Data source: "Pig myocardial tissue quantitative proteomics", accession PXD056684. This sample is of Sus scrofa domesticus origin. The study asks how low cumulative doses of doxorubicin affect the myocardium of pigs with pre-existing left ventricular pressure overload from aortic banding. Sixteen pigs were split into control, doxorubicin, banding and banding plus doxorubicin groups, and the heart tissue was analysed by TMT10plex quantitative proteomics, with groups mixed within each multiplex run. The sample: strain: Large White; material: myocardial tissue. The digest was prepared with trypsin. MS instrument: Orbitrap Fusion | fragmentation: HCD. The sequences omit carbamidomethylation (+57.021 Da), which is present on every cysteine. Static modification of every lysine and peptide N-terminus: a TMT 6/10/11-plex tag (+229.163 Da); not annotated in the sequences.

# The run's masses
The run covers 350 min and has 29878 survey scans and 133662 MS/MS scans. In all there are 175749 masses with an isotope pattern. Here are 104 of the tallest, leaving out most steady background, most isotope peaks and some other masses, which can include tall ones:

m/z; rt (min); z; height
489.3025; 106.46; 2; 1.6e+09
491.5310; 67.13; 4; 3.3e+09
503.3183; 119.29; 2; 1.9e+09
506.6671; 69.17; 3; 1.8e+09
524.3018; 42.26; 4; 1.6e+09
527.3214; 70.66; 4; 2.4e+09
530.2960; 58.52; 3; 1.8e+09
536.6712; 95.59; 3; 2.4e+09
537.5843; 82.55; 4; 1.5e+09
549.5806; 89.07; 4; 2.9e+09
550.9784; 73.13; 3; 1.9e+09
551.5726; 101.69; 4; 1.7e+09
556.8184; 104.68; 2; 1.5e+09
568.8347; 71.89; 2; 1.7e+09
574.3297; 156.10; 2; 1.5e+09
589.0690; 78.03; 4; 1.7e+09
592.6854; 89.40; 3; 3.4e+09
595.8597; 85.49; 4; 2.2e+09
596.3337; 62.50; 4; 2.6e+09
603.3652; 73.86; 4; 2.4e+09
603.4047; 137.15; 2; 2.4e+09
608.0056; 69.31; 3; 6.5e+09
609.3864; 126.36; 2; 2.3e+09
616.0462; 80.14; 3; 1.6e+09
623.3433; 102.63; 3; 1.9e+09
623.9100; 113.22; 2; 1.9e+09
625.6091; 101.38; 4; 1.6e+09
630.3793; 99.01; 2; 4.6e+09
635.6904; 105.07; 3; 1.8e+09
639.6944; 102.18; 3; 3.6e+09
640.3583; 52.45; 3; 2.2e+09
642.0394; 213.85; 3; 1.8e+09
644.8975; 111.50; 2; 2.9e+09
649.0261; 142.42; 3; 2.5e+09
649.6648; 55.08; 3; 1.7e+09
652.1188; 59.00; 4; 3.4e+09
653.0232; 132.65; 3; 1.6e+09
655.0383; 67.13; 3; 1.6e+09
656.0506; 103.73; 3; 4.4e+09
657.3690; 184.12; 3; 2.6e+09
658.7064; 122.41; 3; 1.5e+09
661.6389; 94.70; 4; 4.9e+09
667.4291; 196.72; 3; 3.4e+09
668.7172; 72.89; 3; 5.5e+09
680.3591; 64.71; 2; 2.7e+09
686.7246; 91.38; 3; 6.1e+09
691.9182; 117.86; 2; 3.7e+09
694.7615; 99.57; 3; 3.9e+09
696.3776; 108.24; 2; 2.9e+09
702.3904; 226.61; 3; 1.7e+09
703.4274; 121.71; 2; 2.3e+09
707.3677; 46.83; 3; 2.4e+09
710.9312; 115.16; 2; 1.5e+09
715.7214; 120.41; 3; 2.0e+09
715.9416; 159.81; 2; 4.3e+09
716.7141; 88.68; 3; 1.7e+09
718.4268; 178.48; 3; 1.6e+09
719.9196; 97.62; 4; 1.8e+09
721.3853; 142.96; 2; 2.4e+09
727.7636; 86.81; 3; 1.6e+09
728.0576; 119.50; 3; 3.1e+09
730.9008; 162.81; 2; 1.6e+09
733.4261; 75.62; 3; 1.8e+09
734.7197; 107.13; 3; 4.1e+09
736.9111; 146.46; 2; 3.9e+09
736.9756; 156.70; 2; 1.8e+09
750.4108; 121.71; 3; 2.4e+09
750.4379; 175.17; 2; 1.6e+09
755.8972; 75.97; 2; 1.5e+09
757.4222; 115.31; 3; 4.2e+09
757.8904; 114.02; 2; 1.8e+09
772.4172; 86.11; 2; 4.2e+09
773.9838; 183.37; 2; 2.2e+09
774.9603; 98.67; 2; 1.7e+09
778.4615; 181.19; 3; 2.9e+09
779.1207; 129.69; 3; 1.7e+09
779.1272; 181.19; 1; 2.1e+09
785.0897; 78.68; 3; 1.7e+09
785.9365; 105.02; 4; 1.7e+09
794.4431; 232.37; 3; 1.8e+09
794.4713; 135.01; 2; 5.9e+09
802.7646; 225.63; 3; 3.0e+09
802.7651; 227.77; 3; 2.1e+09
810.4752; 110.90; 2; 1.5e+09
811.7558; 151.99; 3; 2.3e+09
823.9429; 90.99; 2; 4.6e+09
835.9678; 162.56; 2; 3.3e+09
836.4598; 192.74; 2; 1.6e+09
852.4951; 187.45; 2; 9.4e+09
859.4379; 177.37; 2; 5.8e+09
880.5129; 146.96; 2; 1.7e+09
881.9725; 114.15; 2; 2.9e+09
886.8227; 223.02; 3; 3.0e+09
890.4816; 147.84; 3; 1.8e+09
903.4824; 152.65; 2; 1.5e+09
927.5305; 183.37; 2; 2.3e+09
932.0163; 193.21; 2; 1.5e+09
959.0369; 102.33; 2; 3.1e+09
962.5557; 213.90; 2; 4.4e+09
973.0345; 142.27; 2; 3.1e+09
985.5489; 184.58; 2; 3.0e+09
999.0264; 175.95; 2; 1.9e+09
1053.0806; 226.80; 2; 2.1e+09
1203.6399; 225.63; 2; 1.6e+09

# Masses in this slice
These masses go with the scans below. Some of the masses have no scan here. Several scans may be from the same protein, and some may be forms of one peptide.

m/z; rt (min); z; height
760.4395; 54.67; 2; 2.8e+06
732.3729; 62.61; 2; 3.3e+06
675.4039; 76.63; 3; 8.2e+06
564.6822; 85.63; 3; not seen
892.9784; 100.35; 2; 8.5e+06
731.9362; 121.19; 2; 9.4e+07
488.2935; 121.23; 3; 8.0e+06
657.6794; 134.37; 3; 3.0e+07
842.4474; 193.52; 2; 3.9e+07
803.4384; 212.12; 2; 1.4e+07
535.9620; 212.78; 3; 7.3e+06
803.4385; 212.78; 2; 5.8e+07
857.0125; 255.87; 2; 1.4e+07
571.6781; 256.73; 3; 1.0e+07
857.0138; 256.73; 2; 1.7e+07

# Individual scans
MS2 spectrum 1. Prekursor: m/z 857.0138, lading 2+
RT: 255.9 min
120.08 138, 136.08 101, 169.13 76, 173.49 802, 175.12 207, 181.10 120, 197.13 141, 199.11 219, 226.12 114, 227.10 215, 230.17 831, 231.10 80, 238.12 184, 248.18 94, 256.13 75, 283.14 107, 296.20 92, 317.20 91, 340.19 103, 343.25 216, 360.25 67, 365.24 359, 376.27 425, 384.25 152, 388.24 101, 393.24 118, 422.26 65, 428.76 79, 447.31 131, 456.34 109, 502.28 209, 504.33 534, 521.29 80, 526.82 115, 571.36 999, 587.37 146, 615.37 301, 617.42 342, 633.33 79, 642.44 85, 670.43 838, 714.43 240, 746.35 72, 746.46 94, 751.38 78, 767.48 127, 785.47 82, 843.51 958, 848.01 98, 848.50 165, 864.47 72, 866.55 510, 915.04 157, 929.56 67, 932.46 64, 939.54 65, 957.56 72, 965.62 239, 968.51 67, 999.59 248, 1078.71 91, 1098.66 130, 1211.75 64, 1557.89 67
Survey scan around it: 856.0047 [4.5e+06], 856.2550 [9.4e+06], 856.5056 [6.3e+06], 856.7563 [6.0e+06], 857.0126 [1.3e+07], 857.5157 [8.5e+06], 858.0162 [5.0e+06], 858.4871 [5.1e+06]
Interpretation: SANLVAATLGAILNR
Conf.: 99%
Annotated peaks: 175.12 -> y1+ | 230.17 -> tag ion | 317.20 -> b1+ | 360.25 -> a2+ | 388.24 -> b2+ | 502.28 -> b3+ | 587.37 -> a4+ | 615.37 -> b4+ | 714.43 -> b5+ | 785.47 -> b6+ | 848.01 -> precursor-H2O++ | 848.50 -> precursor-NH3++ | 929.56 -> a8+ | 939.54 -> b8-H2O+ | 957.56 -> b8+ | 999.59 -> y10+ | 1098.66 -> y11+ | 1211.75 -> y12+

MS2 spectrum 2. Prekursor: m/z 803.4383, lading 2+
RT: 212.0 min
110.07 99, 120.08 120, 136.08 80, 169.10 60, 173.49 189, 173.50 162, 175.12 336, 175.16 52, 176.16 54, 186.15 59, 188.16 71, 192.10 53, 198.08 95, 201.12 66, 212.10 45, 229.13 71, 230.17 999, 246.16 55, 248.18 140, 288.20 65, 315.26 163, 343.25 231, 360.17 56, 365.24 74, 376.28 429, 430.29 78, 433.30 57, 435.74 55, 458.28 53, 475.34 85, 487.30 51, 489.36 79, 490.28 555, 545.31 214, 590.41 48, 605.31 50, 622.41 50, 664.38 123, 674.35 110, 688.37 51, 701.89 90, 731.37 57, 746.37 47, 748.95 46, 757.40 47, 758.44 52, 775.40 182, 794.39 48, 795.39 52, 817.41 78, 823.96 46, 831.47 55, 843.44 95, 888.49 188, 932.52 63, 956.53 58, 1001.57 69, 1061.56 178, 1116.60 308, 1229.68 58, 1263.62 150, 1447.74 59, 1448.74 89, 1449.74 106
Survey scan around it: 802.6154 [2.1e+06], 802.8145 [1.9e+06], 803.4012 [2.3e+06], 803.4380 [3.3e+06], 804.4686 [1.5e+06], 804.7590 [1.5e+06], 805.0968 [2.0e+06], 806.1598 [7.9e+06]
Interpretation: LSDETLLDIMAR
Conf.: 99%
Annotated peaks: 175.12 -> y1+ | 229.13 -> y2-NH3+ | 230.17 -> tag ion | 246.16 -> y2+ | 315.26 -> a1+ | 343.25 -> b1+ | 360.17 -> y3-NH3+ | 430.29 -> b2+ | 490.28 -> y4+ | 545.31 -> b3+ | 605.31 -> y5+ | 674.35 -> b4+ | 757.40 -> b5-H2O+ | 775.40 -> b5+ | 831.47 -> y7+ | 888.49 -> b6+ | 932.52 -> y8+ | 1001.57 -> b7+ | 1061.56 -> y9+ | 1116.60 -> b8+ | 1229.68 -> b9+ | 1263.62 -> y11+

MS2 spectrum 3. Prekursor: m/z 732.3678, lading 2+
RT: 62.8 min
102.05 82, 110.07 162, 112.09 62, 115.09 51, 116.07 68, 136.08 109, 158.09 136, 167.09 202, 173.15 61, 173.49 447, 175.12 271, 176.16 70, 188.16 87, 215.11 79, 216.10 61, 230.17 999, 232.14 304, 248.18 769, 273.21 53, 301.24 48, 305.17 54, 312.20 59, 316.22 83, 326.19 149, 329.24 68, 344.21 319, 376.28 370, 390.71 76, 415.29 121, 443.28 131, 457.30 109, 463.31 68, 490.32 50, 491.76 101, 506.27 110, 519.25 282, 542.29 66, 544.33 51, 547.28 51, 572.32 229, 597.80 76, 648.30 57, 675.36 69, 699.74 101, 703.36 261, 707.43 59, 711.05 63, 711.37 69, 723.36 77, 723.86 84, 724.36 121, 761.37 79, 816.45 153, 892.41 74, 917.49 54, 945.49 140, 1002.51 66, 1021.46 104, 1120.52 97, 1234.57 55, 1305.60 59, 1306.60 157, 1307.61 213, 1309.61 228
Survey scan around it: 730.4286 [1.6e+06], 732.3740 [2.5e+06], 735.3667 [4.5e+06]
Interpretation: NVEMLEGTEGR
Conf.: 99%
Annotated peaks: 102.05 -> imm E | 112.09 -> imm R-NH3 | 158.09 -> y1-NH3+ | 175.12 -> y1+ | 215.11 -> y2-NH3+ | 230.17 -> tag ion | 232.14 -> y2+ | 316.22 -> a1+ | 344.21 -> b1+ | 415.29 -> a2+ | 443.28 -> b2+ | 519.25 -> y5+ | 544.33 -> a3+ | 572.32 -> b3+ | 648.30 -> y6+ | 675.36 -> a4+ | 703.36 -> b4+ | 723.36 -> precursor-H2O++ | 723.86 -> precursor-NH3++ | 724.36 -> precursor-NH3++ iso1 | 761.37 -> y7+ | 816.45 -> b5+ | 892.41 -> y8+ | 917.49 -> a6+ | 945.49 -> b6+ | 1002.51 -> b7+ | 1021.46 -> y9+ | 1120.52 -> y10+

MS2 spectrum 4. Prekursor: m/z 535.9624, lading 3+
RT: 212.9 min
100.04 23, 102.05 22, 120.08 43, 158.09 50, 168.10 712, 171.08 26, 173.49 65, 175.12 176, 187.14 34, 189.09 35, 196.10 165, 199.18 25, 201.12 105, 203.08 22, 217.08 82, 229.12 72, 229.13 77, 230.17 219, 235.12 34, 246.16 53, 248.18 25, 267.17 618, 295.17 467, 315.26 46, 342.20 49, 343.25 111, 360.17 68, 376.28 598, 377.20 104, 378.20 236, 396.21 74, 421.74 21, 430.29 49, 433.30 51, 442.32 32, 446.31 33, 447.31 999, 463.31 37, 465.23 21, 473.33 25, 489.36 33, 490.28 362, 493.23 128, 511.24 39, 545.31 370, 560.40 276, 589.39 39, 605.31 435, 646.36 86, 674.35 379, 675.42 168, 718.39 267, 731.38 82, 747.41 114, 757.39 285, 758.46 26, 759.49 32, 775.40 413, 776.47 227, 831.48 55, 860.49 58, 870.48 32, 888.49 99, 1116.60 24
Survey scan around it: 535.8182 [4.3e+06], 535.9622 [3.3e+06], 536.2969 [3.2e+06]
Same neutral mass as scan 2, in a different charge state. Recurring here: scan 2's b5+, b6+, b8+, y1+, y2+, y4+, y5+ and y7+.
Interpretation: LSDETLLDIMAR
Conf.: 99%
Annotated peaks: 102.05 -> imm E | 158.09 -> y1-NH3+ | 175.12 -> y1+ | 229.13 -> y2-NH3+ | 230.17 -> tag ion | 246.16 -> y2+ | 315.26 -> a1+ | 342.20 -> internal-LLD | 343.25 -> b1+ | 360.17 -> y3-NH3+ | 377.20 -> y3+ | 430.29 -> b2+ | 490.28 -> y4+ | 545.31 -> b3+ | 605.31 -> y5+ | 646.36 -> a4+ | 674.35 -> b4+ | 718.39 -> y6+ | 747.41 -> a5+ | 757.39 -> b5-H2O+ | 775.40 -> b5+ | 831.48 -> y7+ | 860.49 -> a6+ | 870.48 -> b6-H2O+ | 888.49 -> b6+ | 1116.60 -> b8+

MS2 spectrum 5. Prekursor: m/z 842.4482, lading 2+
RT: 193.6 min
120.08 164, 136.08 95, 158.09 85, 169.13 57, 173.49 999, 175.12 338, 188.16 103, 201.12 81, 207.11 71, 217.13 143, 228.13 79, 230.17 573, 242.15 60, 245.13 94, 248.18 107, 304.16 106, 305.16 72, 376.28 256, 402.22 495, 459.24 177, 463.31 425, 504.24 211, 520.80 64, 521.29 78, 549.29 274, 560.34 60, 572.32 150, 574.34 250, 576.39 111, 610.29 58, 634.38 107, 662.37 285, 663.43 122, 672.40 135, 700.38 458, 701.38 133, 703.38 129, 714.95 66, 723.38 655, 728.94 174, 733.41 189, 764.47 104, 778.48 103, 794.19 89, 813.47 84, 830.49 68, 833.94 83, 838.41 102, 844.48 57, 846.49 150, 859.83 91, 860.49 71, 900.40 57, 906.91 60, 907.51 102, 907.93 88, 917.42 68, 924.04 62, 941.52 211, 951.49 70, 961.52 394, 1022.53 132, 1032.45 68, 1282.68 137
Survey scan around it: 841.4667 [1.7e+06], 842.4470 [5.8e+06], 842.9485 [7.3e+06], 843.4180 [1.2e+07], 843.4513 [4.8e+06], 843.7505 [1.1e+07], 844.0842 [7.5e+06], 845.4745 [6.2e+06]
Interpretation: GDFIALDLGGSSFR
Conf.: 99%
Annotated peaks: 120.08 -> imm F | 158.09 -> y1-NH3+ | 175.12 -> y1+ | 228.13 -> internal-LGG | 230.17 -> tag ion | 305.16 -> y2-NH3+ | 402.22 -> b2+ | 521.29 -> a3+ | 549.29 -> b3+ | 610.29 -> y6+ | 634.38 -> a4+ | 662.37 -> b4+ | 723.38 -> y7+ | 733.41 -> b5+ | 833.94 -> precursor-NH3++ | 838.41 -> y8+ | 846.49 -> b6+ | 951.49 -> y9+ | 961.52 -> b7+ | 1022.53 -> y10+ | 1282.68 -> y12+
Further peaks fit a co-eluting peptide: NDLQLQVQAEQDNLADAEER, 3+, precursor 843.42. Ions: 304.16 -> y2+ | 459.24 -> b2+ | 504.24 -> y4+ | 572.32 -> b3+ | 700.38 -> b4+ | 813.47 -> b5+ | 941.52 -> b6+ | 1032.45 -> y9+

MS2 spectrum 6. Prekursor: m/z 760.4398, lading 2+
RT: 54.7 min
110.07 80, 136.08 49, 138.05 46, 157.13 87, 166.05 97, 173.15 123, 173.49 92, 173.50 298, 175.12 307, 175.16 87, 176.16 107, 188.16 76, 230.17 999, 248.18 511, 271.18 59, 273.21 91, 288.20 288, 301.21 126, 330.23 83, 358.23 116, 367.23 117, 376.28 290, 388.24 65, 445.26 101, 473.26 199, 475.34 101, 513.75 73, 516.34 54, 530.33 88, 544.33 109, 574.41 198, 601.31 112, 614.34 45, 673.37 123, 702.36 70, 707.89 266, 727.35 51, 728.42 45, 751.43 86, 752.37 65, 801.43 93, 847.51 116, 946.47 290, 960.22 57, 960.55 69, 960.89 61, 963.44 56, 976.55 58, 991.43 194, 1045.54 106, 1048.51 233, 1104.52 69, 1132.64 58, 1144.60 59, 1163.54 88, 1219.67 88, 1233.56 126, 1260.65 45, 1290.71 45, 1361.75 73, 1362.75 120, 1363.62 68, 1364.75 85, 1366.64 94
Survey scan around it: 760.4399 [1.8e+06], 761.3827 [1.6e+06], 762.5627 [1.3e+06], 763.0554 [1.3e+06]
Interpretation: ASGVEGTDVVK
Conf.: 99%
Annotated peaks: 230.17 -> tag ion | 273.21 -> a1+ | 301.21 -> b1+ | 376.28 -> y1+ | 388.24 -> b2+ | 445.26 -> b3+ | 475.34 -> y2+ | 516.34 -> a4+ | 544.33 -> b4+ | 574.41 -> y3+ | 673.37 -> b5+ | 751.43 -> precursor-H2O++ | 847.51 -> y6+ | 946.47 -> b8+ | 976.55 -> y7+ | 1045.54 -> b9+ | 1132.64 -> y9+ | 1144.60 -> b10+ | 1219.67 -> y10+
Further peaks fit a co-eluting peptide: QDGATCELEIR, 2+, precursor 760.88. Ions: 175.12 -> y1+ | 288.20 -> y2+ | 473.26 -> b2+ | 530.33 -> y4+ | 601.31 -> b4+ | 702.36 -> b5+ | 991.43 -> b7+ | 1048.51 -> y9+ | 1104.52 -> b8+ | 1163.54 -> y10+ | 1233.56 -> b9+

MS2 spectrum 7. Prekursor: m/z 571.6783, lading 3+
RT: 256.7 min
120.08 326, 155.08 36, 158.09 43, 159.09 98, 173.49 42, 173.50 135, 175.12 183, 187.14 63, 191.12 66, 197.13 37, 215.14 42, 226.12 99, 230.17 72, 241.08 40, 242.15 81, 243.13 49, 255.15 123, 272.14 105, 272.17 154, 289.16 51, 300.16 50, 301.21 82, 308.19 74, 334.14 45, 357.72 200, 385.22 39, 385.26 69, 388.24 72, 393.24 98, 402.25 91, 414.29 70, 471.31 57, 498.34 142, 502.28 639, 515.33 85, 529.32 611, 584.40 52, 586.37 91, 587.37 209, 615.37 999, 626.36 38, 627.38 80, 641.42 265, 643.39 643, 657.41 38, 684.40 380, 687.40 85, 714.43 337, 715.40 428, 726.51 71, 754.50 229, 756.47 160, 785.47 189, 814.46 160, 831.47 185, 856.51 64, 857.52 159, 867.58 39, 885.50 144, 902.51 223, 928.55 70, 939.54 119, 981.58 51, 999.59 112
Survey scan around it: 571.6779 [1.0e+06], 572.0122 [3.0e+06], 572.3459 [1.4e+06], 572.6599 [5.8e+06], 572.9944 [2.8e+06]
The same neutral mass as scan 1, in a different charge state. Shared peaks include that scan's b2+, b3+, b4+, b5+, b6+, y1+ and y10+.
Interpretation: SANLVAATLGAILNR
Conf.: 99%
Annotated peaks: 158.09 -> y1-NH3+ | 175.12 -> y1+ | 187.14 -> internal-TL-CO | 197.13 -> internal-TL-H2O | 215.14 -> internal-TL | 230.17 -> tag ion | 242.15 -> internal-VAA | 272.14 -> y2-NH3+ | 289.16 -> y2+ | 385.22 -> y3-NH3+ | 388.24 -> b2+ | 402.25 -> y3+ | 502.28 -> b3+ | 515.33 -> y4+ | 586.37 -> y5+ | 587.37 -> a4+ | 615.37 -> b4+ | 626.36 -> y6-NH3+ | 643.39 -> y6+ | 714.43 -> b5+ | 756.47 -> y7+ | 785.47 -> b6+ | 856.51 -> b7+ | 857.52 -> y8+ | 928.55 -> y9+ | 939.54 -> b8-H2O+ | 981.58 -> y10-H2O+ | 999.59 -> y10+
Further peaks fit a co-eluting peptide: AIDWVAFGEIIPR, 3+, precursor 572.66. Ions: 272.17 -> y2+ | 385.26 -> y3+ | 414.29 -> b2+ | 498.34 -> y4+ | 529.32 -> b3+ | 627.38 -> y5+ | 684.40 -> y6+ | 715.40 -> b4+ | 814.46 -> b5+ | 831.47 -> y7+ | 885.50 -> b6+ | 902.51 -> y8+

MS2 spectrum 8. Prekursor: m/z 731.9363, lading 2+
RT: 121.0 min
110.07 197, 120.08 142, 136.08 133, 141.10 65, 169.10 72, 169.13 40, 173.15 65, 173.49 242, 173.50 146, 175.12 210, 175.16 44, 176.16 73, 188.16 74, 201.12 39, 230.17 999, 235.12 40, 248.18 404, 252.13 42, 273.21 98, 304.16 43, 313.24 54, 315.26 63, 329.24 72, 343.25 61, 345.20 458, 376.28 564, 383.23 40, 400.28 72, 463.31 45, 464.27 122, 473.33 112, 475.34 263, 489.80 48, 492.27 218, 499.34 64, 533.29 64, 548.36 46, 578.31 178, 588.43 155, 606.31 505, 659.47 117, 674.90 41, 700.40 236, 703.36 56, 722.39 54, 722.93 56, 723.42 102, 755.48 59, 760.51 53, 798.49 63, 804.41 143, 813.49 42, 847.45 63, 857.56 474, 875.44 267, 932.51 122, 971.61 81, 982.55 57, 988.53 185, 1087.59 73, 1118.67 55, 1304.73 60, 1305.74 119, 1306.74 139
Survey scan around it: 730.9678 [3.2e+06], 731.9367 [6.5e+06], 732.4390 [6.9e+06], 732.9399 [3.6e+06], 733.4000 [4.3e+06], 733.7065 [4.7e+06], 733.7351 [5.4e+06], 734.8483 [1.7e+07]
Interpretation: DFNPTAIVK
Conf.: 99%
Annotated peaks: 120.08 -> imm F | 230.17 -> tag ion | 345.20 -> b1+ | 376.28 -> y1+ | 383.23 -> internal-PTAI | 464.27 -> a2+ | 475.34 -> y2+ | 492.27 -> b2+ | 578.31 -> a3+ | 588.43 -> y3+ | 606.31 -> b3+ | 659.47 -> y4+ | 703.36 -> b4+ | 722.93 -> precursor-H2O++ | 723.42 -> precursor-NH3++ | 760.51 -> y5+ | 804.41 -> b5+ | 847.45 -> a6+ | 857.56 -> y6+ | 875.44 -> b6+ | 971.61 -> y7+ | 988.53 -> b7+ | 1087.59 -> b8+ | 1118.67 -> y8+

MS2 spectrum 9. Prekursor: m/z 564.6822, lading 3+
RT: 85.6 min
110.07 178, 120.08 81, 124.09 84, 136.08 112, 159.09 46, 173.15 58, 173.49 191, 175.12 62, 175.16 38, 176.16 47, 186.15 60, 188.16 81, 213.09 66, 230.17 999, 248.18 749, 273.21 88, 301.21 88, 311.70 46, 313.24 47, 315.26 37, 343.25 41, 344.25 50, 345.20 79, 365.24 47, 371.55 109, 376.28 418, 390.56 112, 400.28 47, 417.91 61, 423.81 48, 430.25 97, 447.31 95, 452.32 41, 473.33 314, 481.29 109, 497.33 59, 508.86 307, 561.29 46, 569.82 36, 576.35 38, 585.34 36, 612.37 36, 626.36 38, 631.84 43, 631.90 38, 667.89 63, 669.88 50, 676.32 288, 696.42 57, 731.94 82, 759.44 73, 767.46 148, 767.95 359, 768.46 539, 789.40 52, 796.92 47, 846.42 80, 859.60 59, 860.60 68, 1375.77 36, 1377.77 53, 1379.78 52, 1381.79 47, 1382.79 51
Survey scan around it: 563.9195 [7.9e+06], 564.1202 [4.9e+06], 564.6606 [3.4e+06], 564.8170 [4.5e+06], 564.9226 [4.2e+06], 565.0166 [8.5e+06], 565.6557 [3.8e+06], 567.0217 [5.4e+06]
Interpretation: AEMDLGLKK
Conf.: 99%
Annotated peaks: 230.17 -> tag ion | 273.21 -> a1+ | 301.21 -> b1+ | 376.28 -> y1+ | 423.81 -> y3++ | 430.25 -> b2+ | 452.32 -> y4++ | 508.86 -> y5++ | 561.29 -> b3+ | 631.90 -> y7++ | 676.32 -> b4+ | 696.42 -> y8++ | 789.40 -> b5+ | 846.42 -> b6+

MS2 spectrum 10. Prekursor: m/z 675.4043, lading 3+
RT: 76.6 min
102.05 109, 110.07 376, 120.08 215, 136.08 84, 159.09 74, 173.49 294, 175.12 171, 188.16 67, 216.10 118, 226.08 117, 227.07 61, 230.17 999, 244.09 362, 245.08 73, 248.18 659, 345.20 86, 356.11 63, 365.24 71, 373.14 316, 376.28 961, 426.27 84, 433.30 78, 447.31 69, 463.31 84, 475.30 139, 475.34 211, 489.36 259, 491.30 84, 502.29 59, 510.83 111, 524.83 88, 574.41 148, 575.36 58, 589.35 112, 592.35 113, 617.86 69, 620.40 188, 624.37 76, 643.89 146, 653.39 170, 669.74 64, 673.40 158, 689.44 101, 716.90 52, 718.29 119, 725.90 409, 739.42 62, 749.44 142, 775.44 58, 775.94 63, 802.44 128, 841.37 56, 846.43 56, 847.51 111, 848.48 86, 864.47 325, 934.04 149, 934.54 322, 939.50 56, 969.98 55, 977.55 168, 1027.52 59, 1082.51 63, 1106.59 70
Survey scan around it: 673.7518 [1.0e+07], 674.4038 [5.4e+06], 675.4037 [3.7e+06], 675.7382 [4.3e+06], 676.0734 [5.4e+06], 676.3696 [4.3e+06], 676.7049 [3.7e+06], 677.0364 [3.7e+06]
Against scan 6, this peptide measures about 504.33 Da heavier. Shared peaks include that scan's y1+, y2+, y3+ and y6+.
Interpretation: FKASGVEGTDVVK
Conf.: 99%
Annotated peaks: 102.05 -> imm E | 120.08 -> imm F | 216.10 -> internal-ASG | 230.17 -> tag ion | 376.28 -> y1+ | 475.30 -> b5++ | 475.34 -> y2+ | 524.83 -> b6++ | 574.41 -> y3+ | 589.35 -> b7++ | 617.86 -> b8++ | 689.44 -> y4+ | 716.90 -> b10-H2O++ | 725.90 -> b10++ | 775.44 -> b11++ | 775.94 -> b11++ iso1 | 847.51 -> y6+

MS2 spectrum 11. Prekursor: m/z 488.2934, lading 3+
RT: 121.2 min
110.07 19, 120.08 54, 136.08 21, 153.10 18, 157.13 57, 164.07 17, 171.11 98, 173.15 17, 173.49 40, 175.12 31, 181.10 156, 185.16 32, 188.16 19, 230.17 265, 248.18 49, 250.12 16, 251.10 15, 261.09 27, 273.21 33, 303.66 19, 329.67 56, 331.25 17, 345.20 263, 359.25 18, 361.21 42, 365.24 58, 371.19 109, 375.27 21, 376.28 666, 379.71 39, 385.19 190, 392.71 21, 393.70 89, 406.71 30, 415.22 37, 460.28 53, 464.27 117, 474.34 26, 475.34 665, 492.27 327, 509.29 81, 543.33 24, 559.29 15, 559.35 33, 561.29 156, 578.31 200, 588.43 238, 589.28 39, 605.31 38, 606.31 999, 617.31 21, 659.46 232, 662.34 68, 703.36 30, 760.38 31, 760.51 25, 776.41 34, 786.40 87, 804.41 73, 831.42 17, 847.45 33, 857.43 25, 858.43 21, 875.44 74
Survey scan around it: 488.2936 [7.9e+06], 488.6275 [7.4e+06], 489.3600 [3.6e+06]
Same neutral mass as scan 8, in a different charge state and at about the same time. Recurring here: that scan's b4+, b5+, b6+, y1+, y2+, y3+, y4+ and y5+.
Interpretation: DFNPTAIVK
Conf.: 99%
Annotated peaks: 120.08 -> imm F | 230.17 -> tag ion | 345.20 -> b1+ | 359.25 -> y1-NH3+ | 376.28 -> y1+ | 464.27 -> a2+ | 475.34 -> y2+ | 492.27 -> b2+ | 578.31 -> a3+ | 588.43 -> y3+ | 589.28 -> b3-NH3+ | 606.31 -> b3+ | 659.46 -> y4+ | 703.36 -> b4+ | 760.51 -> y5+ | 776.41 -> a5+ | 786.40 -> b5-H2O+ | 804.41 -> b5+ | 847.45 -> a6+ | 857.43 -> b6-H2O+ | 858.43 -> b6-NH3+ | 875.44 -> b6+

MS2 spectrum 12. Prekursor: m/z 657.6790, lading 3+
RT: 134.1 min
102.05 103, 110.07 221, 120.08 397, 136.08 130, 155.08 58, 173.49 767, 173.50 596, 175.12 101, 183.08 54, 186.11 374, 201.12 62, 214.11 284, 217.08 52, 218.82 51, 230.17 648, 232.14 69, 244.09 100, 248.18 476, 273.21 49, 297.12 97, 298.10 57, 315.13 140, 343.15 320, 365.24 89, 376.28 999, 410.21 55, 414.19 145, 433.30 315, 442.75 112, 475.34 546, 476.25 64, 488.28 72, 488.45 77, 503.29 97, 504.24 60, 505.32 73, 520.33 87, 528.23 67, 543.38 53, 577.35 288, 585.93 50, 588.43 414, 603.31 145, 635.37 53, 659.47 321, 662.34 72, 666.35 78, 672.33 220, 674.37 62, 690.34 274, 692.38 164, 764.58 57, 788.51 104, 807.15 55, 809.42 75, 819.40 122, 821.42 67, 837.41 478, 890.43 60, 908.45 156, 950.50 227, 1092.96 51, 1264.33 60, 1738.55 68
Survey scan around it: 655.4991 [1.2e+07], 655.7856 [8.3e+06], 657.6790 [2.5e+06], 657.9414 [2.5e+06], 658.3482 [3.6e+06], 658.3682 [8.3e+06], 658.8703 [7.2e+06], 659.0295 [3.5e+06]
Interpretation: CNVSFLLSEDGSGK
Conf.: 99%
Annotated peaks: 102.05 -> imm E | 120.08 -> imm F | 230.17 -> tag ion | 376.28 -> y1+ | 433.30 -> y2+ | 476.25 -> a2+ | 504.24 -> b2+ | 520.33 -> y3+ | 577.35 -> y4+ | 603.31 -> b3+ | 672.33 -> b4-H2O+ | 674.37 -> y5-H2O+ | 690.34 -> b4+ | 692.38 -> y5+ | 809.42 -> a5+ | 819.40 -> b5-H2O+ | 821.42 -> y6+ | 837.41 -> b5+ | 890.43 -> y7-H2O+ | 908.45 -> y7+ | 950.50 -> b6+

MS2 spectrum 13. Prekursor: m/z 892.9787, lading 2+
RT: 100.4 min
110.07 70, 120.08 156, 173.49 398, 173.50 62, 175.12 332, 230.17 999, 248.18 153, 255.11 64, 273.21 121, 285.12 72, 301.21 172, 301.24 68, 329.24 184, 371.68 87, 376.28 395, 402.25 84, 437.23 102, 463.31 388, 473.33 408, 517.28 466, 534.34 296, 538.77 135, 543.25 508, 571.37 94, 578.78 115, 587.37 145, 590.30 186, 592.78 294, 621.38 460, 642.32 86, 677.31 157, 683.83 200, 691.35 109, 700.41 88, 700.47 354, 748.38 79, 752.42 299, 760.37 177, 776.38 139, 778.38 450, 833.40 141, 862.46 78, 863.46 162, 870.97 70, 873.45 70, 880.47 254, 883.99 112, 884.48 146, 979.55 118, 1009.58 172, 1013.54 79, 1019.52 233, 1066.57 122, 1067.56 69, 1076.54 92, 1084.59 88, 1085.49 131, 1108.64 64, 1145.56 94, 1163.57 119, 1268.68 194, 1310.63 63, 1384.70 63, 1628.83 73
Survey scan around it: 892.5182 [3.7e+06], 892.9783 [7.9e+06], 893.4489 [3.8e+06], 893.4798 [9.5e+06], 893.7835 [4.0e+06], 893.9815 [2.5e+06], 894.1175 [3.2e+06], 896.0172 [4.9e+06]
Interpretation: ATDCVGHDVVTLLR
Conf.: 99%
Annotated peaks: 110.07 -> imm H | 175.12 -> y1+ | 230.17 -> tag ion | 273.21 -> a1+ | 301.21 -> b1+ | 402.25 -> b2+ | 517.28 -> b3+ | 543.25 -> b8++ | 592.78 -> b9++ | 642.32 -> b10++ | 677.31 -> b4+ | 683.83 -> b11-H2O++ | 700.47 -> y6+ | 748.38 -> a5+ | 776.38 -> b5+ | 833.40 -> b6+ | 1009.58 -> y9+ | 1085.49 -> b8+ | 1108.64 -> y10+ | 1268.68 -> y11+
Further peaks fit a co-eluting peptide: TSGDTSLQGSFSSQSVQMSASK, 3+, precursor 893.45. Ions: 376.28 -> y1+ | 463.31 -> y2+ | 534.34 -> y3+ | 590.30 -> b4+ | 621.38 -> y4+ | 691.35 -> b5+ | 752.42 -> y5+ | 778.38 -> b6+ | 880.47 -> y6+ | 979.55 -> y7+ | 1019.52 -> b8+ | 1066.57 -> y8+ | 1076.54 -> b9+ | 1163.57 -> b10+ | 1310.63 -> b11+

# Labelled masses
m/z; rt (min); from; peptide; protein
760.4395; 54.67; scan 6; ASGVEGTDVVK; HKDC1
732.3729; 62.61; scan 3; NVEMLEGTEGR; HKDC1
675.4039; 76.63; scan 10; FKASGVEGTDVVK; HKDC1
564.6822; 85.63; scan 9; AEMDLGLKK; HKDC1
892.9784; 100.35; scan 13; ATDCVGHDVVTLLR; HKDC1
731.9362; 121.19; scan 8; DFNPTAIVK; HKDC1
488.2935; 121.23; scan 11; DFNPTAIVK; HKDC1
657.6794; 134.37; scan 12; CNVSFLLSEDGSGK; HKDC1
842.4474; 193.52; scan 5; GDFIALDLGGSSFR; HKDC1
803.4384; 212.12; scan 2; LSDETLLDIMAR; HKDC1
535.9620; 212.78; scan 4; LSDETLLDIMAR; HKDC1
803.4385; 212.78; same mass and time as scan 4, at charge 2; LSDETLLDIMAR; HKDC1
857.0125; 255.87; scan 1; SANLVAATLGAILNR; HKDC1
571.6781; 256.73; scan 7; SANLVAATLGAILNR; HKDC1
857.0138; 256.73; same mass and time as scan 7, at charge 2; SANLVAATLGAILNR; HKDC1

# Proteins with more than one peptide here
- Scans 1, 2, 3, 4, 5, 6, 7, 8, 9, 10, 11, 12 and 13: 10 peptides of Hexokinase-2 (HKDC1, A0A8D0YV73). These scans cover residues 31-42, 54-62, 78-91, 175-187, 382-396, 493-501, 725-738, 792-802 and 986-999 of its 1016 residues.